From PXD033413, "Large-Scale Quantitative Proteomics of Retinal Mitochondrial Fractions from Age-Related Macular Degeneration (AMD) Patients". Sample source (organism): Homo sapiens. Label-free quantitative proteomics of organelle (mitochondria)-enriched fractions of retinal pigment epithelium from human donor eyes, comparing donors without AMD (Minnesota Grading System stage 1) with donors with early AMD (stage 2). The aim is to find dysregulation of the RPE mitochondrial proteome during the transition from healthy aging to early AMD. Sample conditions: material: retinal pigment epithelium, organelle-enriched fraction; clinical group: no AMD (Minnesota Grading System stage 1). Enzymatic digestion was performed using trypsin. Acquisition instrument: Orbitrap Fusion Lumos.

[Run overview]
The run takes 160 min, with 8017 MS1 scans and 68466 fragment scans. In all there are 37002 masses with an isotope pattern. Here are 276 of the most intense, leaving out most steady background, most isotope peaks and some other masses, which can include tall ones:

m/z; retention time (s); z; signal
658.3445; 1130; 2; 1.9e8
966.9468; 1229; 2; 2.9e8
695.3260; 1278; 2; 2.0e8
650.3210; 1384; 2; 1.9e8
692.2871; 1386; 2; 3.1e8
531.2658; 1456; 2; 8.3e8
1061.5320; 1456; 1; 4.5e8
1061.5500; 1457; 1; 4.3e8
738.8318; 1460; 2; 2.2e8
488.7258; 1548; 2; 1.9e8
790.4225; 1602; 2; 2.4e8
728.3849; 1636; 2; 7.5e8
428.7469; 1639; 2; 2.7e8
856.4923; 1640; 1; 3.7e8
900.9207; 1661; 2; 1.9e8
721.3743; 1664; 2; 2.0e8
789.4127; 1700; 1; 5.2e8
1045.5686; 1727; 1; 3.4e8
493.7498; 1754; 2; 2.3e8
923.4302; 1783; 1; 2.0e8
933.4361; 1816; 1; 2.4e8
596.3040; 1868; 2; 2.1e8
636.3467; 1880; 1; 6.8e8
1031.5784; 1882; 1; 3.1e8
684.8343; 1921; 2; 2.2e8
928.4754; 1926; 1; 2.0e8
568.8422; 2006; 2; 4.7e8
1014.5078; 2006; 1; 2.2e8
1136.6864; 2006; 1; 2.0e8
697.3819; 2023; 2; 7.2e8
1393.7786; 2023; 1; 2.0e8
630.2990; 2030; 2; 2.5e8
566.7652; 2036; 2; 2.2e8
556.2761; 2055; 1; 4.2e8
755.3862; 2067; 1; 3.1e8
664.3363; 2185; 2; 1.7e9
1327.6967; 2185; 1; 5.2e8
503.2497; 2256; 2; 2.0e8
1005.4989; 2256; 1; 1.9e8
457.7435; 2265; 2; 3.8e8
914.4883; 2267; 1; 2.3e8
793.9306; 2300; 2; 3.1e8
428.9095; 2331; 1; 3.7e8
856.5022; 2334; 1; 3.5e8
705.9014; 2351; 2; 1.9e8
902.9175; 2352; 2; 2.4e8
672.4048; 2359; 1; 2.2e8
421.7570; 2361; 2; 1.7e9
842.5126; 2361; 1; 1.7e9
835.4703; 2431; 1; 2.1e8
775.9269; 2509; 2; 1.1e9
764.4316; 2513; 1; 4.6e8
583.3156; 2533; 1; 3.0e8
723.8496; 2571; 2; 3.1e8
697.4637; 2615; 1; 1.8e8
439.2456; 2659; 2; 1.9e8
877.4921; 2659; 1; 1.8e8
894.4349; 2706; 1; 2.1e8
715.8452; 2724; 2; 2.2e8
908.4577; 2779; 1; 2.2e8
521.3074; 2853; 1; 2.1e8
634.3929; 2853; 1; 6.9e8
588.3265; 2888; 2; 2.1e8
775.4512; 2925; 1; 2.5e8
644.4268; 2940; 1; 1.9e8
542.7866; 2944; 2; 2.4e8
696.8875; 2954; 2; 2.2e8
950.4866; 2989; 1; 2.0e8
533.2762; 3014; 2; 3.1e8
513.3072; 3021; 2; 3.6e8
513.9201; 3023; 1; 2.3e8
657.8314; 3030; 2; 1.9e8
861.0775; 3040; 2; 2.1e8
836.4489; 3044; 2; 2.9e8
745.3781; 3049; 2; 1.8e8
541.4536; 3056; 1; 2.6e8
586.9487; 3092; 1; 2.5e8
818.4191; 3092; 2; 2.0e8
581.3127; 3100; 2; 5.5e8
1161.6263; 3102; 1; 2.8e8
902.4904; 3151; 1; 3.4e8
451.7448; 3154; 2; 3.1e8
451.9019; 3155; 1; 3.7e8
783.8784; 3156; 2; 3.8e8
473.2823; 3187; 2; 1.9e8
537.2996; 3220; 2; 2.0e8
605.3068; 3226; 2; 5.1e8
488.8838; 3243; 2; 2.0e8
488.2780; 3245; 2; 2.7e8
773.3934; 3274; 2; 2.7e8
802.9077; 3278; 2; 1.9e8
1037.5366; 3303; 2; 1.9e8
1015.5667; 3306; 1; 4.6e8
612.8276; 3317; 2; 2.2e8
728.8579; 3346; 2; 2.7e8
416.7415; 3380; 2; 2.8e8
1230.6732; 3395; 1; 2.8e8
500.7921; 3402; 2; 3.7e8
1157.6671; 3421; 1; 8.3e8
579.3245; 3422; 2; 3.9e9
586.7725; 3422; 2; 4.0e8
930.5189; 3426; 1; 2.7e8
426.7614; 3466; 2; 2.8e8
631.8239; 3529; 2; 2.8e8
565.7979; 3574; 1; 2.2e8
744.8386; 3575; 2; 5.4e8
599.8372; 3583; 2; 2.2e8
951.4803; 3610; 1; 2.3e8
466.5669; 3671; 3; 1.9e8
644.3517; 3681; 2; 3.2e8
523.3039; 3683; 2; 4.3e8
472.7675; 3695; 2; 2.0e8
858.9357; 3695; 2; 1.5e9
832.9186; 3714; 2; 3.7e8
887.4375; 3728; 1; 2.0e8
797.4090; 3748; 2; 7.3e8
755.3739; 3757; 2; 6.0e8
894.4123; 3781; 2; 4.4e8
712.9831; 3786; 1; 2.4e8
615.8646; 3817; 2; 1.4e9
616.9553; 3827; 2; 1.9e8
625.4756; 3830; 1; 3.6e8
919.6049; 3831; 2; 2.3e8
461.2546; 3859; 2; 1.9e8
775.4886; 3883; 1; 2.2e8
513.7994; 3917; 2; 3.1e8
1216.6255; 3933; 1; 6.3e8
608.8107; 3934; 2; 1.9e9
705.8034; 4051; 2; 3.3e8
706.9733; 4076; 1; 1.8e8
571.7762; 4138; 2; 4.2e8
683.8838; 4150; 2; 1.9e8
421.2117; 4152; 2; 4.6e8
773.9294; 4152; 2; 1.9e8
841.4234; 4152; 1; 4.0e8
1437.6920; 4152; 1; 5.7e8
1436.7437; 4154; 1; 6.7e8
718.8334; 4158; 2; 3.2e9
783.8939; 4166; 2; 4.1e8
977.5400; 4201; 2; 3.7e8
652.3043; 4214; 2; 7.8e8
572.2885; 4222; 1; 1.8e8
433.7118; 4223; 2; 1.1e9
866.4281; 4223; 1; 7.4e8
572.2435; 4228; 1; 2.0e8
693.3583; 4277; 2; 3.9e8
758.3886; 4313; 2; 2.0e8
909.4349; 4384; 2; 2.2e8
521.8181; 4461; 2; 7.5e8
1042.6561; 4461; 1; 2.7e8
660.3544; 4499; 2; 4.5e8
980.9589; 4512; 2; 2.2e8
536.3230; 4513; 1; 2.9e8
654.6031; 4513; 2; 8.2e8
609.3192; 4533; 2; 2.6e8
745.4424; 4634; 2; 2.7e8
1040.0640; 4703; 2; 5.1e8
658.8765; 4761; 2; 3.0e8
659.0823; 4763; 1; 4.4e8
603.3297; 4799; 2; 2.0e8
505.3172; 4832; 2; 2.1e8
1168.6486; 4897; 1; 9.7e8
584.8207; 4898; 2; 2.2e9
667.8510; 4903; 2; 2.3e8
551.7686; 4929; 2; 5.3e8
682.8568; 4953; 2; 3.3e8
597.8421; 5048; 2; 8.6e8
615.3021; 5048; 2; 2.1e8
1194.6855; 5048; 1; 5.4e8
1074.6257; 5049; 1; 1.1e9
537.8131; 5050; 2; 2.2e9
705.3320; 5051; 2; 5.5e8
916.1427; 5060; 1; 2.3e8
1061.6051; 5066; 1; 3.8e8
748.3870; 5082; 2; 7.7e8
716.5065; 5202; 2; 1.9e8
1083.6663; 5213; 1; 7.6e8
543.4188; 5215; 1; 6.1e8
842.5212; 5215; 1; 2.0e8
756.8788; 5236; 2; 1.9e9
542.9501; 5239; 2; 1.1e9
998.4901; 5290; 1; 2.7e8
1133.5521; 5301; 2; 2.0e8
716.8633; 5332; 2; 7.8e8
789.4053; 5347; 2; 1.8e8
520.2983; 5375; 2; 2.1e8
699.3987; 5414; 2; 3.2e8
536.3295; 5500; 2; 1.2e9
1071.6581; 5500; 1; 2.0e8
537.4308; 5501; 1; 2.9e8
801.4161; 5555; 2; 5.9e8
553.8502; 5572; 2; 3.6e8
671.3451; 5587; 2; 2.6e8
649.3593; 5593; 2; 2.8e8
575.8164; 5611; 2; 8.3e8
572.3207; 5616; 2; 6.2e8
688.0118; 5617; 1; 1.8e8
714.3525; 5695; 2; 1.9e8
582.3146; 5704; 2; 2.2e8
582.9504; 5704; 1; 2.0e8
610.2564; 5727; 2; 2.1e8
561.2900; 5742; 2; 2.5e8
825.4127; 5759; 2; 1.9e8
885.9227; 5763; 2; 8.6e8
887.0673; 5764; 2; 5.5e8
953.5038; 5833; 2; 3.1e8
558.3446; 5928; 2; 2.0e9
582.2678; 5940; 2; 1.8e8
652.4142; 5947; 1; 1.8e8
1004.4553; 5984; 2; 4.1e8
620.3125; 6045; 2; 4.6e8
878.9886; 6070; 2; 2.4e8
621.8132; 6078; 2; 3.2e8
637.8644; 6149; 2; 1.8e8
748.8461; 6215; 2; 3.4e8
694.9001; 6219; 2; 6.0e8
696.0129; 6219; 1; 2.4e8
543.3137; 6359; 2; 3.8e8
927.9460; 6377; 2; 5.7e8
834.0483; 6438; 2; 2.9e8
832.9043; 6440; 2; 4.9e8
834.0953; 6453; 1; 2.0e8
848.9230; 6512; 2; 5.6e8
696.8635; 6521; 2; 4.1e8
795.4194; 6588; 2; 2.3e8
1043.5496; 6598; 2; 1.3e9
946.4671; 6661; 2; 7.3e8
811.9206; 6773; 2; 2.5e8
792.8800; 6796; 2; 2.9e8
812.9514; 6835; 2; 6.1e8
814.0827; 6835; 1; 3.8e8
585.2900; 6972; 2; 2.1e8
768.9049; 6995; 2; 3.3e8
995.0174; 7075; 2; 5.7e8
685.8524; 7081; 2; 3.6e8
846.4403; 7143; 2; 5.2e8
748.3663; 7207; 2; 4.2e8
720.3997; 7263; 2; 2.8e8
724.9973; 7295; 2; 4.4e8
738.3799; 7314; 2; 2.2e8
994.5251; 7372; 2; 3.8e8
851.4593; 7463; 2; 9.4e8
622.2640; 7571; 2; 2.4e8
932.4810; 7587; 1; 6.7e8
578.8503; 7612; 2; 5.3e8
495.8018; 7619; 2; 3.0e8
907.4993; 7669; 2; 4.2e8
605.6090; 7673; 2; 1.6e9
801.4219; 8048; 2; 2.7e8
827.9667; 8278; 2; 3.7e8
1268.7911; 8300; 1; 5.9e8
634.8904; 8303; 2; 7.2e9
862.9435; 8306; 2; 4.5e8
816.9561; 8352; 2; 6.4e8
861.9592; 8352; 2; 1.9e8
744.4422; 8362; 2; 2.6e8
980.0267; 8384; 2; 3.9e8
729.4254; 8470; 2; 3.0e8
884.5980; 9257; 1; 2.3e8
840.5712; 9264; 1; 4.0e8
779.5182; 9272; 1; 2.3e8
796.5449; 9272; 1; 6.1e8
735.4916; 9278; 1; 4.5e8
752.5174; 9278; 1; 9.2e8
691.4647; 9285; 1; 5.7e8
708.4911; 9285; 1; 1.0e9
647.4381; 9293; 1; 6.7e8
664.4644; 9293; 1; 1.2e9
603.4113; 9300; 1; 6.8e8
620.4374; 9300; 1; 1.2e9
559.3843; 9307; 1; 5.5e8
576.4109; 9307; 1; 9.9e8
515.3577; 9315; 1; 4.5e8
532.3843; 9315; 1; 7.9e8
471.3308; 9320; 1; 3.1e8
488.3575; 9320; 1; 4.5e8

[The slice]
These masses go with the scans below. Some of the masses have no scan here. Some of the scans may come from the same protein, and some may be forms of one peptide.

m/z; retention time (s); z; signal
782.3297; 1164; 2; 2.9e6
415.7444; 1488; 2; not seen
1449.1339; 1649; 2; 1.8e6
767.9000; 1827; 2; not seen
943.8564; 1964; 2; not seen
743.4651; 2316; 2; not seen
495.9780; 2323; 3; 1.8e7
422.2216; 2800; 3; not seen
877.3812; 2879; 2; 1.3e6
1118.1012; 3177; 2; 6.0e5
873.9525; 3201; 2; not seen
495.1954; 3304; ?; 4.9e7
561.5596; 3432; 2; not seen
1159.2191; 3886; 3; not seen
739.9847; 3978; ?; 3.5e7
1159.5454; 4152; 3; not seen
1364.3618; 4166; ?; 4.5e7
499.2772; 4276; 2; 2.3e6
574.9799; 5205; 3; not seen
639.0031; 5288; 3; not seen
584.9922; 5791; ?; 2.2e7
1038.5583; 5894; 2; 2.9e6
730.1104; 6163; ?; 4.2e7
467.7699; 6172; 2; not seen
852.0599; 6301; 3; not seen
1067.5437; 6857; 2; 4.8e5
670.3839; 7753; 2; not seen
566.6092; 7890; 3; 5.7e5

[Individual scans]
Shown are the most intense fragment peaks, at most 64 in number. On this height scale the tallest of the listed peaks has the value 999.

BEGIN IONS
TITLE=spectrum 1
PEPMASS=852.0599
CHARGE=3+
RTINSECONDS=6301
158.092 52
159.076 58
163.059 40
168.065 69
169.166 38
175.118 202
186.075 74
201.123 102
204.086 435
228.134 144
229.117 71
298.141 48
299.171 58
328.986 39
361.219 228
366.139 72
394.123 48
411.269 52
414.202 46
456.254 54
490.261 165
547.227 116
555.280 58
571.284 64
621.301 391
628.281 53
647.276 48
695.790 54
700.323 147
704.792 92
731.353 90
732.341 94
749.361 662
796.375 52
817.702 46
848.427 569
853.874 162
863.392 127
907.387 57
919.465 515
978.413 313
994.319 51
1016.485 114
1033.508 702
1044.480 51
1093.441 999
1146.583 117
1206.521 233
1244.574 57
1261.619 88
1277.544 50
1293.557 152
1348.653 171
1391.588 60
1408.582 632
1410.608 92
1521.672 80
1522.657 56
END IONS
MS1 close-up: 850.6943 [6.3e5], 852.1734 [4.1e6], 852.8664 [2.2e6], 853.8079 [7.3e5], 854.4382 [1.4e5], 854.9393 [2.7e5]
Peptide: DALRDEYDDLSDLNAVQMESVR
Estimated confidence: very strong
Alternative assignments: none close
Source protein: Membrane-associated progesterone receptor component 2 (PGRMC2, O15173)
Ions assigned: y1-NH3 158.092; a2 159.076; y1 175.118; internal LS 201.123; internal LN 228.134; internal DL 229.117; internal LNA 299.171; y3 361.219; internal YDD 394.123; b4 456.254; y4 490.261; b9^2 547.227; b5 571.284; y5 621.301; b11^2 647.276; b12-H2O^2 695.790; b6 700.323; b12^2 704.792; y6-H2O 731.353; y6-NH3 732.341; y6 749.361; y7 848.427; b15^2 853.874; b7 863.392; y8 919.465; b8 978.413; y9-NH3 1016.485; y9 1033.508; b9 1093.441; y10 1146.583; b10 1206.521; y11 1261.619; b11 1293.557; y12 1348.653; b12 1408.582; b13 1521.672

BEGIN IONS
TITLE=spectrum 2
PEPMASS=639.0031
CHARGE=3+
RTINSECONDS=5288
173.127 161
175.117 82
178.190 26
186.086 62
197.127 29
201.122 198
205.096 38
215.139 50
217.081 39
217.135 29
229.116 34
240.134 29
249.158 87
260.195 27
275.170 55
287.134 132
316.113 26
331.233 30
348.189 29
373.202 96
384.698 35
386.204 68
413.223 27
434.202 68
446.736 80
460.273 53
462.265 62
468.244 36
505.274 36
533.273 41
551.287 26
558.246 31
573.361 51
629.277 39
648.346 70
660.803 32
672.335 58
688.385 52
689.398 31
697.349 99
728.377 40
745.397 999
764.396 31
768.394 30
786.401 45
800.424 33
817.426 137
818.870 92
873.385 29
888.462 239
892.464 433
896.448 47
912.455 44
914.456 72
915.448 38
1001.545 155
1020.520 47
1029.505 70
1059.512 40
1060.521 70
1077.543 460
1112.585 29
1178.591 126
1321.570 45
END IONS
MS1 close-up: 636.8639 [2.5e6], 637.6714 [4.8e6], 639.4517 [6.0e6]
Peptide: EIKDTQAQLAEDIEALK
Estimated confidence: very strong
Alternative assignments: none close
Source protein: Transmembrane and coiled-coil domain protein 3 (TMCC3, Q9ULS5)
Ions assigned: a2 215.139; y2 260.195; internal AED 316.113; y3 331.233; b7-H2O^2 384.698; y4 460.273; b4-H2O 468.244; b9-H2O^2 505.274; y5 573.361; y6 688.385; b6-H2O 697.349; b13^2 728.377; b7-H2O 768.394; b7 786.401; y7 817.426; y8 888.462; b8-H2O 896.448; b8 914.456; y9 1001.545; y10-NH3 1112.585
Apparently also in the isolation window: VTGQFPWSSLR, 2+, precursor 639.33. Ions: y1 175.117; b2 201.122; b4 386.204; y4 462.265; b5 533.273; y5 648.346; y6 745.397; y7 892.464; y8 1020.520; y9 1077.543; y10 1178.591

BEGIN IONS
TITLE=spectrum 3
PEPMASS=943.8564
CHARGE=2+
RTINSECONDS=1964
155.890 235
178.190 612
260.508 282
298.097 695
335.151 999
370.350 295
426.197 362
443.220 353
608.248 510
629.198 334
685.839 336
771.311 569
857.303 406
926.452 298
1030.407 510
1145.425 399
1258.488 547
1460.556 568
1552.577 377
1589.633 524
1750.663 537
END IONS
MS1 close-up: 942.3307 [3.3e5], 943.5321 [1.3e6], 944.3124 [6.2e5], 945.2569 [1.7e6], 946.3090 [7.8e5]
Peptide: HC[+57.0215]ESDLDC[+57.0215]VYGTDC[+57.0215]R
Estimated confidence: very strong
Alternative assignments: none close
Source protein: Divergent protein kinase domain 1A (DIPK1A, Q5T7M9)
Ions assigned: b2 298.097; y2 335.151; y5 608.248; b5 629.198; y6 771.311; b7 857.303; y8 1030.407; y9 1145.425; y12 1460.556; b13 1552.577; y13 1589.633

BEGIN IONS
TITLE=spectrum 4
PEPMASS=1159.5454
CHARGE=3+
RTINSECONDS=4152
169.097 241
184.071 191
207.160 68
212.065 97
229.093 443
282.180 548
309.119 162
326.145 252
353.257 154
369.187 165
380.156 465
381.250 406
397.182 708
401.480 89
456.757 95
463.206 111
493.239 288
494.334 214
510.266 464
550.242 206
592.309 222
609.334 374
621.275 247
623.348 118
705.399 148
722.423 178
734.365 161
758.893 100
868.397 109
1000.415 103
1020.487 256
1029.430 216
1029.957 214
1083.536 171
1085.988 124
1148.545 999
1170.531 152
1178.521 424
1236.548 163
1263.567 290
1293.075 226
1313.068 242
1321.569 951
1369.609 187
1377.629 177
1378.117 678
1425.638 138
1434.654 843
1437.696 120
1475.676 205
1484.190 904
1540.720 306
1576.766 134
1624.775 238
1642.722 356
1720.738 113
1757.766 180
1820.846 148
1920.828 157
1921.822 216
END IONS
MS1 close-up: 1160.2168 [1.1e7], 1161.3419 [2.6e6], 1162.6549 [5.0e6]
Peptide: NNPAIVIIGNN[+0.9840]GQIHYDHQNDGASQALASC[+57.0215]QR
Estimated confidence: strong
Alternative assignments: none close
Source protein: Protein ERGIC-53 (LMAN1, P49257)
Ions assigned: internal PA 169.097; b2-NH3 212.065; b2 229.093; internal PAI 282.180; b3-NH3 309.119; b3 326.145; a4 369.187; b4-NH3 380.156; internal PAIV 381.250; b4 397.182; y3 463.206; b5-NH3 493.239; internal PAIVI 494.334; b5 510.266; y4 550.242; b6-NH3 592.309; b6 609.334; y5 621.275; b7-NH3 705.399; b7 722.423; y6 734.365; y9 1020.487; y18^2 1029.430; y19^2 1085.988; y11 1148.545; y21^2 1178.521; y12 1263.567; y23^2 1293.075; y24-NH3^2 1313.068; y24^2 1321.569; y25-NH3^2 1369.609; y13 1377.629; y25^2 1378.117; y26-H2O^2 1425.638; y26^2 1434.654; y27-NH3^2 1475.676; y27^2 1484.190; y28^2 1540.720; y30^2 1624.775; y15 1642.722; y16 1757.766; y17 1920.828; y17 iso1 1921.822

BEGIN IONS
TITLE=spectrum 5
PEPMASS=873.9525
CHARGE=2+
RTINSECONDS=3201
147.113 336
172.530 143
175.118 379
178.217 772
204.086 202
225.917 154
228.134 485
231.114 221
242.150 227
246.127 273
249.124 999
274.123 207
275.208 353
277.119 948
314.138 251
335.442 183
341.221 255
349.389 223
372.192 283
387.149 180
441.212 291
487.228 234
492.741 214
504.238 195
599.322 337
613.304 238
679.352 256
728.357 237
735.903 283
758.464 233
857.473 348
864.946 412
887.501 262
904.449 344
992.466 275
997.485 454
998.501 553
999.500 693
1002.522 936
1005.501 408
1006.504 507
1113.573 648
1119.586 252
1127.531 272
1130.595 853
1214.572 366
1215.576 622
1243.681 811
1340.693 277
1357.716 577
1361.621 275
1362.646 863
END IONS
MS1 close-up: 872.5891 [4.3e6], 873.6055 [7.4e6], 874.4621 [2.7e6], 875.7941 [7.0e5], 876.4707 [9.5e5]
Peptide: EFLNLQDENQQLKK
Estimated confidence: very strong
Alternative assignments: none close
Source protein: RUN and FYVE domain-containing protein 2 (RUFY2, Q8WXA3)
Ions assigned: y1 147.113; internal LN 228.134; internal LQ 242.150; a2 249.124; y2 275.208; b2 277.119; internal LNL 341.221; b3-H2O 372.192; b4-NH3 487.228; b4 504.238; b5-H2O 599.322; y11^2 679.352; b6-NH3 728.357; y12^2 735.903; y6 758.464; parent-H2O^2 864.946; y7 887.501; y8 1002.522; y9-NH3 1113.573; y9 1130.595; y10 1243.681; y11-NH3 1340.693; y11 1357.716

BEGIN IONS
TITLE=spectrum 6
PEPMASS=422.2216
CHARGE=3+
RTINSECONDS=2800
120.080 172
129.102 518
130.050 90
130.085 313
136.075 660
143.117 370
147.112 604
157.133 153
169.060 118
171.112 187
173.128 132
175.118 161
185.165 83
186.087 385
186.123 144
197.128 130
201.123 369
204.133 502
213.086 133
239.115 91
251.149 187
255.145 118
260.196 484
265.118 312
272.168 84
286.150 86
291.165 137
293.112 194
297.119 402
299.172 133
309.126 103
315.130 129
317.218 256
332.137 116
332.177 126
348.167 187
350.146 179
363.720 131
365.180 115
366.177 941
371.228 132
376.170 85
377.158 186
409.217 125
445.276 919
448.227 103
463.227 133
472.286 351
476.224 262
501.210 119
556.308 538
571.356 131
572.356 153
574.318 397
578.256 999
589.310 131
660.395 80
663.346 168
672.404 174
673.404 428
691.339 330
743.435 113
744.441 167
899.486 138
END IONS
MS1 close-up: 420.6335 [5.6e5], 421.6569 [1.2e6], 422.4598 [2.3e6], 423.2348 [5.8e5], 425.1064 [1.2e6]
Peptide: DLHPDLEGQLK
Estimated confidence: very strong
Alternative assignments: none close
Source protein: UDP-glucose:glycoprotein glucosyltransferase 1 (UGGT1, Q9NYU2)
Ions assigned: y1-H2O 129.102; y1-NH3 130.085; y1 147.112; internal GQ 186.087; a2 201.123; internal PD 213.086; internal LH 251.149; y2 260.196; internal EGQ-H2O 297.119; internal GQL 299.172; internal EGQ 315.130; b3-H2O 348.167; internal HPD 350.146; b3 366.177; y3-NH3 371.228; y4 445.276; b4 463.227; y5-H2O 556.308; y5 574.318; b5 578.256; a6 663.346; b6 691.339; y8 899.486

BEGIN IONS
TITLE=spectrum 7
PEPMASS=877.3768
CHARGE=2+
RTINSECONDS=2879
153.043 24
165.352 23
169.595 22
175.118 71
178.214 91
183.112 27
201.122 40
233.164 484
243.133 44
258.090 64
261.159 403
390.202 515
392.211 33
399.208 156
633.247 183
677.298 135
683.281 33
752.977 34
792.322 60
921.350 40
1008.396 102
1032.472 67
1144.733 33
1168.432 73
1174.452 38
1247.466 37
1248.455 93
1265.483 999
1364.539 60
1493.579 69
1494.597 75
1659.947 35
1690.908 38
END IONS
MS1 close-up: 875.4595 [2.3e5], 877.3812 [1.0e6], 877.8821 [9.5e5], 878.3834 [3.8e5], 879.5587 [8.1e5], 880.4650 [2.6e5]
Peptide: FIEVPC[+57.0215]SEDYDSHR
Estimated confidence: very strong
Alternative assignments: none close
Source protein: 2-oxoglutarate and iron-dependent oxygenase domain-containing protein 3 (OGFOD3, Q6PK18)
Ions assigned: y1 175.118; a2 233.164; internal IE 243.133; internal PC[+57.0215] 258.090; b2 261.159; b3 390.202; y3 399.208; y10^2 633.247; y5 677.298; y6 792.322; y8 1008.396; y9 1168.432; y10-H2O 1247.466; y10-NH3 1248.455; y10 1265.483; y11 1364.539; y12 1493.579

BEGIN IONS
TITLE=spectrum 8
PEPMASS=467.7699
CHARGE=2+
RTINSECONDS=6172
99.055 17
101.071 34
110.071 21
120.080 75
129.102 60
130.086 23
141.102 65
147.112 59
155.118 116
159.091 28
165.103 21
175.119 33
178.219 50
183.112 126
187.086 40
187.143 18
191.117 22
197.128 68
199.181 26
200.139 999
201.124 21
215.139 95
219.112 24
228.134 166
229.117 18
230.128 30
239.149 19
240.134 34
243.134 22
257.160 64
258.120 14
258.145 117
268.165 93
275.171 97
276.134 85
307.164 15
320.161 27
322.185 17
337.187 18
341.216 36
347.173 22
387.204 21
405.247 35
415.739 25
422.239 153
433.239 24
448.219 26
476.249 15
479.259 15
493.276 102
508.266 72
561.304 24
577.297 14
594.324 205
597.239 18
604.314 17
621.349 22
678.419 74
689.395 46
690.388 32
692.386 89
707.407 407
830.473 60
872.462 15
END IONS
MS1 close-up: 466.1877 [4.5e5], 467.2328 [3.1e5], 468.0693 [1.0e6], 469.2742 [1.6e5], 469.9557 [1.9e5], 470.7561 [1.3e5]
Peptide: NILTAFQK
Estimated confidence: very strong
Alternative assignments: none close
Source protein: Endoplasmic reticulum resident protein 29 (ERP29, P30040)
Ions assigned: imm(Q) 101.071; imm(F) 120.080; y1-H2O 129.102; y1-NH3 130.086; y1 147.112; internal LT-CO 187.143; internal AF-CO 191.117; internal LT-H2O 197.128; a2 200.139; internal LT 215.139; internal AF 219.112; b2 228.134; y2-H2O 257.160; y2-NH3 258.145; y2 275.171; internal FQ 276.134; internal TAF 320.161; b3 341.216; internal AFQ 347.173; y3 422.239; internal TAFQ 448.219; y4-NH3 476.249; y4 493.276; y5-NH3 577.297; y5 594.324; y6-H2O 689.395; y6-NH3 690.388; y6 707.407

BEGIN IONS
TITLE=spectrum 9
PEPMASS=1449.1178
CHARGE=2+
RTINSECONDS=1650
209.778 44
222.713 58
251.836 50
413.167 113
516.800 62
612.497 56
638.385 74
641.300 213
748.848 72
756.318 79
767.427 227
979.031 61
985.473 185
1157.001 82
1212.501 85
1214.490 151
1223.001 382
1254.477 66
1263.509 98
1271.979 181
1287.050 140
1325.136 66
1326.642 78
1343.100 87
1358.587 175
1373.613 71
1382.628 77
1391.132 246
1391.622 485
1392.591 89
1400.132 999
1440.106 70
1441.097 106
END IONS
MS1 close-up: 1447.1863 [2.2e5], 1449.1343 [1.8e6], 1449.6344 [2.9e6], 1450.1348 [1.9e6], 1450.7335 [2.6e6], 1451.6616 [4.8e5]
Peptide: LLKPGEEPS[+79.9663]EYTDEEDTKDHNKQD
Estimated confidence: moderate
Alternative assignments: LLKPGEEPSEYT[+79.9663]DEEDTKDHNKQD - very weak
Source protein: Membrane-associated progesterone receptor component 2 (PGRMC2, O15173)
Ions assigned (best match): internal PGEE 413.167; b6 638.385; y5 641.300; y6 756.318; b7 767.427; y8 985.473; y10-NH3 1212.501; y21-H3PO4^2 1223.001; y21^2 1271.979; y22-H3PO4^2 1287.050; b12-H3PO4 1326.642; y11 1358.587; b23-H2O^2 1373.613; b23^2 1382.628; y23^2 1392.591; parent-H3PO4^2 1400.132; parent-H2O^2 1440.106

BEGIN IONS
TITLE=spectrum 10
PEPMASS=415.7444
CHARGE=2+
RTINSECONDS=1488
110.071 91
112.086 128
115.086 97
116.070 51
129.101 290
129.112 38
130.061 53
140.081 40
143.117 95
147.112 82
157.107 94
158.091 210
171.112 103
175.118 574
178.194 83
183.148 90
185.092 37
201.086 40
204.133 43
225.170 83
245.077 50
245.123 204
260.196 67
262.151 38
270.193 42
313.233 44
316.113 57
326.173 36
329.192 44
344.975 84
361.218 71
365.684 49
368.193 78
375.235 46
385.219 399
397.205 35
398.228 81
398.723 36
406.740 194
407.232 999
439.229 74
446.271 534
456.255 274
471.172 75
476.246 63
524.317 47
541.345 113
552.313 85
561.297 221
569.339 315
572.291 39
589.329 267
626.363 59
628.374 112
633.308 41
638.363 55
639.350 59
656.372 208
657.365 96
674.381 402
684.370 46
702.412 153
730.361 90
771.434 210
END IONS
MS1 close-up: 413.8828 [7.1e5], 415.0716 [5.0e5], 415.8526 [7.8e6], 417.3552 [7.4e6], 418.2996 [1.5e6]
Peptide: RLDALSR
Estimated confidence: very strong
Alternative assignments: none close
Source protein: Retinaldehyde dehydrogenase 3 (ALDH1A3, P47895)
Ions assigned: imm(R-NH3) 112.086; a1 129.112; y1-H2O 157.107; y1-NH3 158.091; y1 175.118; y2-NH3 245.123; y2 262.151; b2 270.193; b3-NH3 368.193; y3 375.235; b3 385.219; parent-H2O^2 406.740; parent-NH3^2 407.232; b4-NH3 439.229; y4 446.271; b4 456.255; a5 541.345; b5-NH3 552.313; y5 561.297; b5 569.339; a6 628.374; b6-H2O 638.363; b6-NH3 639.350; b6 656.372; y6 674.381

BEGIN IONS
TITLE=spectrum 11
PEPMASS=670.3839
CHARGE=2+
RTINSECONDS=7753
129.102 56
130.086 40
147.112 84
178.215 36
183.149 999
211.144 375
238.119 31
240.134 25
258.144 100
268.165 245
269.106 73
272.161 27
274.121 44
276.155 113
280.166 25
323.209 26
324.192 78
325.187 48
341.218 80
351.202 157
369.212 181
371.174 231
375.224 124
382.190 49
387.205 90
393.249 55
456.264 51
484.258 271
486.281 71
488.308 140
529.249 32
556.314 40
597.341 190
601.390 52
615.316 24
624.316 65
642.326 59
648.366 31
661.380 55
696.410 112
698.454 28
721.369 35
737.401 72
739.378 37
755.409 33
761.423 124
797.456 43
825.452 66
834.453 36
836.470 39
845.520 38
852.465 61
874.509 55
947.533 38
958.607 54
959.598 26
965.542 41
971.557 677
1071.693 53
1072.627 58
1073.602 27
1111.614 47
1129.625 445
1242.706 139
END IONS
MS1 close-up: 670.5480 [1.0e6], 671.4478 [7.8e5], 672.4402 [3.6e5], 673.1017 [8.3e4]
Peptide: PLGTPLC[+57.0215]IIVEK
Estimated confidence: very strong
Alternative assignments: none close
Source protein: Dihydrolipoyllysine-residue acetyltransferase component of pyruvate dehydrogenase complex, mitochondrial (DLAT, P10515)
Ions assigned: y1-H2O 129.102; y1-NH3 130.086; y1 147.112; a2 183.149; b2 211.144; y2-H2O 258.144; b3 268.165; internal LGT 272.161; internal LC[+57.0215] 274.121; y2 276.155; a4 341.218; b4-H2O 351.202; b4 369.212; internal PLC[+57.0215] 371.174; y3 375.224; internal LC[+57.0215]I 387.205; internal PLC[+57.0215]I 484.258; y8^2 486.281; y4 488.308; y10-H2O^2 556.314; internal PLC[+57.0215]II 597.341; y5 601.390; parent-H2O^2 661.380; internal PLC[+57.0215]IIV 696.410; b7-H2O 721.369; b7 739.378; y6 761.423; b8-H2O 834.453; b8 852.465; y7 874.509; b9-H2O 947.533; b9 965.542; y8 971.557; y10-H2O 1111.614; y10 1129.625; y11 1242.706

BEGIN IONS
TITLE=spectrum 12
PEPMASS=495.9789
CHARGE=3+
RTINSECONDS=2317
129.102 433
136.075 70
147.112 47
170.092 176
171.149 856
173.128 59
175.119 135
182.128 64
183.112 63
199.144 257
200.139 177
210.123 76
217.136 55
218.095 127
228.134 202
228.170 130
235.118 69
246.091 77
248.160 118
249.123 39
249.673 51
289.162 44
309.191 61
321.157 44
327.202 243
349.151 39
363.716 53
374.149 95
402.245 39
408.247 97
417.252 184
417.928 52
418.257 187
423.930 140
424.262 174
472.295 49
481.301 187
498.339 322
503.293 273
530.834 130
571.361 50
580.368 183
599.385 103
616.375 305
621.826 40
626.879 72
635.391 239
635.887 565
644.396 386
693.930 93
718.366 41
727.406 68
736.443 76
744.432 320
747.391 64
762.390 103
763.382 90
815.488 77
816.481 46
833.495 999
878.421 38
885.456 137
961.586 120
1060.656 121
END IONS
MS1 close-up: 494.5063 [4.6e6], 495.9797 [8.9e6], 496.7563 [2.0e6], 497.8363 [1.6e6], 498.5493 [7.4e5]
Peptide: VVQVVKPHTPLIR
Estimated confidence: very strong
Alternative assignments: none close
Source protein: Alpha-ketoglutarate dehydrogenase component 4 (KGD4, P82909)
Ions assigned: a2 171.149; y1 175.119; b2 199.144; internal VQ-CO 200.139; internal VQ 228.134; internal VK 228.170; internal PH 235.118; y4^2 249.673; b3-H2O 309.191; b3 327.202; y7-H2O^2 408.247; y7^2 417.252; y8-H2O^2 472.295; y8^2 481.301; y4 498.339; y9^2 530.834; y10-H2O^2 571.361; y10^2 580.368; y5 599.385; y11-H2O^2 635.391; y11-NH3^2 635.887; y11^2 644.396; y12^2 693.930; y6 736.443; y7-H2O 815.488; y7 833.495; y8 961.586; y9 1060.656

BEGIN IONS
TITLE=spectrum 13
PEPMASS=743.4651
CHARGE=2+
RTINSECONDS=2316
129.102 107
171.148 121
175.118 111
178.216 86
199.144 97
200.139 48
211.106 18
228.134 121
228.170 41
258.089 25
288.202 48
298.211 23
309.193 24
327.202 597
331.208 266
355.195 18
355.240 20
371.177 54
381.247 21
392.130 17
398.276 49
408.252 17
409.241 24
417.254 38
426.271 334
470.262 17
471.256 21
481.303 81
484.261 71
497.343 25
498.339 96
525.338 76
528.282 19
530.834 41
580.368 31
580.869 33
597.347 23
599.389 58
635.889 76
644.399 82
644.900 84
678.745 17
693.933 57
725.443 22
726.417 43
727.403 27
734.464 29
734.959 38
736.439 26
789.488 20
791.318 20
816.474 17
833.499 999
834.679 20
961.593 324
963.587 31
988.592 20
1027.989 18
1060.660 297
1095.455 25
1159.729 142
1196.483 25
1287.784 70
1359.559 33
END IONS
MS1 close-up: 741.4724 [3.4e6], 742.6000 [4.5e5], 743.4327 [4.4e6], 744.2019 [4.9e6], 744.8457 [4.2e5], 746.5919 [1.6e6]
Same neutral mass as scan 12, in a different charge state and at about the same time. Shared peaks include scan 12's y7^2, y8, y8^2, y9, y9^2, y10^2, y11^2 and y12^2.
Peptide: VVQVVKPHTPLIR
Estimated confidence: very strong
Alternative assignments: none close
Source protein: Alpha-ketoglutarate dehydrogenase component 4 (KGD4, P82909)
Ions assigned: a2 171.148; y1 175.118; b2 199.144; internal VQ-CO 200.139; internal VQ 228.134; internal VK 228.170; y2 288.202; b3-H2O 309.193; b3 327.202; a4 398.276; y7-H2O^2 408.252; b4-NH3 409.241; y7^2 417.254; b4 426.271; y8^2 481.303; a5 497.343; y4 498.339; b5 525.338; y9^2 530.834; y10^2 580.368; y10^2 iso1 580.869; y5 599.389; y11-NH3^2 635.889; y11^2 644.399; y11^2 iso1 644.900; y12^2 693.933; parent-H2O^2 734.464; parent-NH3^2 734.959; y6 736.439; y7-NH3 816.474; y7 833.499; y8 961.593; b9 988.592; y9 1060.660; y10 1159.729; y11 1287.784

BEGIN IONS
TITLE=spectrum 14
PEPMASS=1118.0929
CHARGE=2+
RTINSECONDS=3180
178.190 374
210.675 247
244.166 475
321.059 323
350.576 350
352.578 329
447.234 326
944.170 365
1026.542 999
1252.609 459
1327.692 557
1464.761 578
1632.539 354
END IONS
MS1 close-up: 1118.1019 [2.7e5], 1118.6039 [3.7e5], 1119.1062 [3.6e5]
Peptide: TSTVAPTIHTTVPSPTTTPTPK
Estimated confidence: weak
Alternative assignments: none close
Source protein: Lysosome-associated membrane glycoprotein 2 (LAMP2, P13473), if the peptide is right
Ions assigned: y2 244.166; y10 1026.542; y13 1327.692; y14 1464.761

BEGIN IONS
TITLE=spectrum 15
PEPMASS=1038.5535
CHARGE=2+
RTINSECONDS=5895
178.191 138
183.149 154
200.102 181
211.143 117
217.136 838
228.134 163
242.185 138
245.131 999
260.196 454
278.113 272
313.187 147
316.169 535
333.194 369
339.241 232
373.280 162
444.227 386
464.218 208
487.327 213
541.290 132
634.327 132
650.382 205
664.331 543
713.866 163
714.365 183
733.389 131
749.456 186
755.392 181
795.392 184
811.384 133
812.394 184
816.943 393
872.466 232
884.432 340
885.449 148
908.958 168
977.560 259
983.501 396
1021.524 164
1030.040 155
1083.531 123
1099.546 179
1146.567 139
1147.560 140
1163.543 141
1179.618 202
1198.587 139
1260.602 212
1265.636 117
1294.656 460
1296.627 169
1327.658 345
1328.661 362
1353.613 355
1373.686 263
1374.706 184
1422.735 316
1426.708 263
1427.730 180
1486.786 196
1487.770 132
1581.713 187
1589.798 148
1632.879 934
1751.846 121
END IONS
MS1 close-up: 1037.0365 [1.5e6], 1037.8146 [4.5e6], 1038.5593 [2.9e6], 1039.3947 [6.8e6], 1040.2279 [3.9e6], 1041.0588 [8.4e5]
Peptide: MLAQPLKDSDVEVYNIIK
Estimated confidence: very strong
Alternative assignments: none close
Source protein: Serine hydroxymethyltransferase, cytosolic (SHMT1, P34896)
Ions assigned: internal PL-CO 183.149; internal AQ 200.102; internal PL 211.143; a2 217.136; y2-H2O 242.185; b2 245.131; y2 260.196; internal YN 278.113; internal LAQ 313.187; b3 316.169; internal PLK 339.241; y3 373.280; b4 444.227; y4 487.327; y5 650.382; b12^2 664.331; b13^2 713.866; b13^2 iso1 714.365; y6 749.456; b14^2 795.392; y14^2 816.943; y15-NH3^2 872.466; b16^2 908.958; y8 977.560; parent-NH3^2 1030.040; b10 1099.546; y10 1179.618; y11 1294.656; b12 1327.658; b12 iso1 1328.661; y12 1422.735; b13 1426.708; b14 1589.798; y14 1632.879
Apparently also in the isolation window: GAVVGIDLGTTNSC[+57.0215]VAVMEGK, 2+, precursor 1039.51. Ions: b3 228.134; y4 464.218; y7 733.389; y13 1353.613; y15 1581.713

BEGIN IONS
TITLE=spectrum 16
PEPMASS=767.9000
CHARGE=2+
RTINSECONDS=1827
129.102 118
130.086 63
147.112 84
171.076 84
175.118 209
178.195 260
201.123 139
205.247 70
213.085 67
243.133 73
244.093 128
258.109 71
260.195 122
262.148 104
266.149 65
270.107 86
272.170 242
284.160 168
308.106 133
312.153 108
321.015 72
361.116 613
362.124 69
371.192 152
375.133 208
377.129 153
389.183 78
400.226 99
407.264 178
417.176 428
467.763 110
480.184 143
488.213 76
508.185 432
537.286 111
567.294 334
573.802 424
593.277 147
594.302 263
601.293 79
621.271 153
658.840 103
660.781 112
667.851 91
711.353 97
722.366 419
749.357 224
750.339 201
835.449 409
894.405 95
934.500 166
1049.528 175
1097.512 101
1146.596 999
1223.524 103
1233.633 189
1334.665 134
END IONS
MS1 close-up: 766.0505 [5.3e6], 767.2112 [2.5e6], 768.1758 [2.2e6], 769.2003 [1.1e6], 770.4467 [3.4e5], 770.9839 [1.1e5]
Peptide: LSTSPDVIQGHQPR
Estimated confidence: very strong
Alternative assignments: none close
Source protein: Ubiquitin-conjugating enzyme E2 J1 (UBE2J1, Q9Y385)
Ions assigned: y1 175.118; b2 201.123; internal PD 213.085; y2 272.170; b3-H2O 284.160; internal PDV 312.153; b4-H2O 371.192; y3 400.226; y8^2 467.763; y4 537.286; y10^2 573.802; y5 594.302; y12-H2O^2 658.840; y13^2 711.353; y6 722.366; y7 835.449; y10 1146.596; y11 1233.633; y12 1334.665

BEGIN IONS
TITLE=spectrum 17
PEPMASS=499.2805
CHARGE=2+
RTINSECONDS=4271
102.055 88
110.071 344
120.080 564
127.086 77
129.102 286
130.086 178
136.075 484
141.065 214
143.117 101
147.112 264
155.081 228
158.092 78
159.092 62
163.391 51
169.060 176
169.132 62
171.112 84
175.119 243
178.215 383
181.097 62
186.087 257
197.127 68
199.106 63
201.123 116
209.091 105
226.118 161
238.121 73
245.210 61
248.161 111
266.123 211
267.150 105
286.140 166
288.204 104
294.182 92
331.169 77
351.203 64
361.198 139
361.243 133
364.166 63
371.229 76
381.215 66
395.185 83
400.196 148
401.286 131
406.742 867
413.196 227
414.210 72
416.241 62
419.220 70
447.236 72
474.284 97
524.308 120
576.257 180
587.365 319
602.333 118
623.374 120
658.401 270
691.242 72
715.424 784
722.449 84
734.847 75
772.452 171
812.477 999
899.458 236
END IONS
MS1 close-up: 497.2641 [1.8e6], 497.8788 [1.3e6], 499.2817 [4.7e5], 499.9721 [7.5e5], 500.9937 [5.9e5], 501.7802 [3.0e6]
Peptide: ANPGAWILR
Estimated confidence: very strong
Alternative assignments: none close
Source protein: UDP-glucose:glycoprotein glucosyltransferase 1 (UGGT1, Q9NYU2) (or a close relative)
Ions assigned: a2 158.092; imm(W) 159.092; b2-NH3 169.060; y1 175.119; b2 186.087; internal PGA 226.118; y2 288.204; y3 401.286; y7^2 406.742; y4 587.365; y5 658.401; y6 715.424; y7 812.477

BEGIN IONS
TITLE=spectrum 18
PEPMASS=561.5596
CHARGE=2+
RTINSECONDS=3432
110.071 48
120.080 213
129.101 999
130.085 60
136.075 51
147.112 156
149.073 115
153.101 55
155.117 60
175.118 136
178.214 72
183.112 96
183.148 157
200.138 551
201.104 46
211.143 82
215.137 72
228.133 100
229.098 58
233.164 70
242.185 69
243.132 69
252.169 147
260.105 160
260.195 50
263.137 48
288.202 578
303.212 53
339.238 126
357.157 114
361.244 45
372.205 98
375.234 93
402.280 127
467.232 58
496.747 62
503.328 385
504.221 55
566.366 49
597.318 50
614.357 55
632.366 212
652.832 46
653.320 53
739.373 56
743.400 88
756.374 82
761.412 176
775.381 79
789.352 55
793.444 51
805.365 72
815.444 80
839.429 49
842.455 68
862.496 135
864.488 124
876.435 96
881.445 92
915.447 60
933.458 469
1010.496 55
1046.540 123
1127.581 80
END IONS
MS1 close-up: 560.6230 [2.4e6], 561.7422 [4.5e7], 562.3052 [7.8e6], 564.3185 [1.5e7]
Peptide: unknown

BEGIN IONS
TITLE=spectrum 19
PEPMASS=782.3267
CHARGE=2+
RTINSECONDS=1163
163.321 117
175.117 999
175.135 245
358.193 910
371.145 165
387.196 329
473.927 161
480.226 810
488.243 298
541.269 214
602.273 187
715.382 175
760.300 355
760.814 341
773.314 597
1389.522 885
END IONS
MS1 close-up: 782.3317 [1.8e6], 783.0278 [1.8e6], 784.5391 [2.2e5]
Peptide: GSSEEDEDARTPDR
Estimated confidence: strong
Alternative assignments: none close
Source protein: LEM domain-containing protein 2 (LEMD2, Q8NC56)
Ions assigned: y1 175.117; y3 387.196; y8^2 480.226; y4 488.243; y6 715.382; parent-H2O^2 773.314; b13 1389.522

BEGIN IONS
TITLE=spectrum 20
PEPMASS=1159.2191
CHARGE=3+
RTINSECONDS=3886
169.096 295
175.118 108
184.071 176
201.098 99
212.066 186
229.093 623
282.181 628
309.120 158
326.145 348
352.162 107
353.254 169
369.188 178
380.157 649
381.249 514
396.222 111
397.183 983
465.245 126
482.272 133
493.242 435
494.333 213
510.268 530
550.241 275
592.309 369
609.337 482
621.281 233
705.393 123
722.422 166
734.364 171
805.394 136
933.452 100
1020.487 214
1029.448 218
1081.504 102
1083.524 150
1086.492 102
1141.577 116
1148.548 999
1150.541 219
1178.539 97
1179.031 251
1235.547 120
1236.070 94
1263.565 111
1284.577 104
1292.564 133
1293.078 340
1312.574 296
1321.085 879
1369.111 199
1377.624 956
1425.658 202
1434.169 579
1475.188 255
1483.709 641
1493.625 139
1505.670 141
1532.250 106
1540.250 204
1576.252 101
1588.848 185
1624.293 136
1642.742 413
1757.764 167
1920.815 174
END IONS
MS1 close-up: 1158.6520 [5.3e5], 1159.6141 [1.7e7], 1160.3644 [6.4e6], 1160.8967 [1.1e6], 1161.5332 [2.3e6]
Against scan 4, this peptide measures about 0.98 Da lighter. Shared peaks include that scan's y11, y12, y13, y15, y16, y17, y18^2 and y21^2. Moved by the same mass, divided by the ion's charge: that scan's y23^2 to 1292.564, y24^2 to 1321.085, y26^2 to 1434.169, y27^2 to 1483.709, y28^2 to 1540.250.
Peptide: NNPAIVIIGNNGQIHYDHQNDGASQALASC[+57.0215]QR
Estimated confidence: very strong
Alternative assignments: none close
Source protein: Protein ERGIC-53 (LMAN1, P49257)
Ions assigned: internal PA 169.096; y1 175.118; a2 201.098; b2-NH3 212.066; b2 229.093; internal PAI 282.181; b3-NH3 309.120; b3 326.145; a4 369.188; b4-NH3 380.157; internal PAIV 381.249; internal NPAI 396.222; b4 397.183; a5 482.272; b5-NH3 493.242; internal PAIVI 494.333; b5 510.268; y4 550.241; b6-NH3 592.309; b6 609.337; y5 621.281; b7-NH3 705.393; b7 722.422; y6 734.364; y7 805.394; y8 933.452; y9 1020.487; y18^2 1029.448; y11 1148.548; y21^2 1178.539; y21^2 iso1 1179.031; y22^2 1235.547; y12 1263.565; y23^2 1292.564; y24-NH3^2 1312.574; y24^2 1321.085; y25-NH3^2 1369.111; y13 1377.624; y26-NH3^2 1425.658; y26^2 1434.169; y27-NH3^2 1475.188; y27^2 1483.709; y14 1505.670; y28^2 1540.250; y30^2 1624.293; y15 1642.742; y16 1757.764; y17 1920.815

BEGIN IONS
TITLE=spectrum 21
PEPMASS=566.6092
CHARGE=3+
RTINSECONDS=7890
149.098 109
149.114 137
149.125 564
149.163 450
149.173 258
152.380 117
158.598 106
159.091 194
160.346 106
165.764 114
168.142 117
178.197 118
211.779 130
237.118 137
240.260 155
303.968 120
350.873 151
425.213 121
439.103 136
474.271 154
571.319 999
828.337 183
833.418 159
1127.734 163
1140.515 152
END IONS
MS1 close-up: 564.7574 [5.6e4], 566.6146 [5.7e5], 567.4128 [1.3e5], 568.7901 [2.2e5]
Peptide: no reliable match

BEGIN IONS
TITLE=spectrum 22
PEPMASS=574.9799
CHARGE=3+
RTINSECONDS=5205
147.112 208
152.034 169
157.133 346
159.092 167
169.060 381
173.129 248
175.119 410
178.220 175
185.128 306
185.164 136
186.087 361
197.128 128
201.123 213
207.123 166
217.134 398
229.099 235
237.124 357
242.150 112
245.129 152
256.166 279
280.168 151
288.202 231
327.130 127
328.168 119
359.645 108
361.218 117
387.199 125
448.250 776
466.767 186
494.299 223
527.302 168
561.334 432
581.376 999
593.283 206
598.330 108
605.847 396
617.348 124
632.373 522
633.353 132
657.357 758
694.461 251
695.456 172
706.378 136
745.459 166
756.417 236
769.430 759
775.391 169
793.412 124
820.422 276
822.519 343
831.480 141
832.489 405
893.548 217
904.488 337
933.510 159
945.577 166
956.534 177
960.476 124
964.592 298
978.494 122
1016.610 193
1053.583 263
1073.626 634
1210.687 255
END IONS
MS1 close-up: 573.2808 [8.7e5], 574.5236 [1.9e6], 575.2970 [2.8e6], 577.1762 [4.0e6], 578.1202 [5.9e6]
Peptide: GQPMVHGALSLALSSVR
Estimated confidence: very strong
Alternative assignments: none close
Source protein: Tyrosine-protein phosphatase non-receptor type 23 (PTPN23, Q9H3S7)
Ions assigned: b2-NH3 169.060; y1 175.119; b2 186.087; internal GAL 242.150; internal PMV 328.168; y3 361.218; y4 448.250; y5 561.334; internal PMVHGA 593.283; y12^2 605.847; y6 632.373; y7 745.459; y15^2 769.430; y8 832.489; y9 945.577; b10-H2O 960.476; y10 1016.610; y11 1073.626; y12 1210.687
Apparently also in the isolation window: ALAAQLPVLPR, 2+, precursor 574.86. Ions: b2 185.128; b3 256.166; y5 581.376; y6 694.461; y7 822.519; y9 964.592

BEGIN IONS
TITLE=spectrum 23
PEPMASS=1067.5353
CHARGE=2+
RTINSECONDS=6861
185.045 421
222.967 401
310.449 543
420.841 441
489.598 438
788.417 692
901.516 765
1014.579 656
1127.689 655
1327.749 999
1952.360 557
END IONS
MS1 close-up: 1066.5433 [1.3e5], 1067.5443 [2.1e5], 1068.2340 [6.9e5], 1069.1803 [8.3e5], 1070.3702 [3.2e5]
Peptide: TC[+57.0215]ESDTLEALLLTASERPK
Estimated confidence: strong
Alternative assignments: none close
Source protein: UDP-glucose:glycoprotein glucosyltransferase 1 (UGGT1, Q9NYU2)
Ions assigned: y7 788.417; y8 901.516; y9 1014.579; y10 1127.689; y12 1327.749

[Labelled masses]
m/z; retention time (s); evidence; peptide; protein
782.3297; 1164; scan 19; GSSEEDEDARTPDR; LEMD2
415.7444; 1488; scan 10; RLDALSR; ALDH1A3
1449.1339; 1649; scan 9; LLKPGEEPS[+79.9663]EYTDEEDTKDHNKQD (site uncertain); PGRMC2
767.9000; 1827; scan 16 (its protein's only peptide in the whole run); LSTSPDVIQGHQPR; UBE2J1 (rests on one peptide)
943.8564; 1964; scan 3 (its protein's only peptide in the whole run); HC[+57.0215]ESDLDC[+57.0215]VYGTDC[+57.0215]R; DIPK1A (rests on one peptide)
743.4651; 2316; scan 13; VVQVVKPHTPLIR; KGD4
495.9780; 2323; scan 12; VVQVVKPHTPLIR; KGD4
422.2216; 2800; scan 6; DLHPDLEGQLK; UGGT1
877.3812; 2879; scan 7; FIEVPC[+57.0215]SEDYDSHR; OGFOD3
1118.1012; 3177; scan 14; TSTVAPTIHTTVPSPTTTPTPK (uncertain); LAMP2, if the peptide is right
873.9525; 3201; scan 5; EFLNLQDENQQLKK; RUFY2
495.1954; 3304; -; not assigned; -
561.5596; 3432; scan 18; not assigned; -
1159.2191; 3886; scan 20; NNPAIVIIGNNGQIHYDHQNDGASQALASC[+57.0215]QR; LMAN1
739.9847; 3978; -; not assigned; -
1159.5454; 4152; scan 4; NNPAIVIIGNN[+0.9840]GQIHYDHQNDGASQALASC[+57.0215]QR; LMAN1
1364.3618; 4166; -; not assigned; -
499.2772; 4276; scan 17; ANPGAWILR; UGGT1 (or a close relative)
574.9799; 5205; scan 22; GQPMVHGALSLALSSVR; PTPN23
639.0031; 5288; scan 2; EIKDTQAQLAEDIEALK; TMCC3
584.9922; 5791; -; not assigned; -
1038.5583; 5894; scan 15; MLAQPLKDSDVEVYNIIK; SHMT1
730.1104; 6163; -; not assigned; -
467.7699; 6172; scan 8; NILTAFQK; ERP29
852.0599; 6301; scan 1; DALRDEYDDLSDLNAVQMESVR; PGRMC2
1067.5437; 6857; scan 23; TC[+57.0215]ESDTLEALLLTASERPK; UGGT1
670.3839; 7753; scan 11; PLGTPLC[+57.0215]IIVEK; DLAT
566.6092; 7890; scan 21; not assigned; -

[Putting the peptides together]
- Scans 1 and 9: 2 peptides of Membrane-associated progesterone receptor component 2 (PGRMC2, O15173). These scans cover residues 163-184 and 200-223 of its 223 residues.
- Scans 6, 17 and 23: 3 peptides of UDP-glucose:glycoprotein glucosyltransferase 1 (UGGT1, Q9NYU2). These scans cover residues 158-176, 292-302 and 1158-1166 of its 1555 residues. 1 of the peptides could also come from a close relative.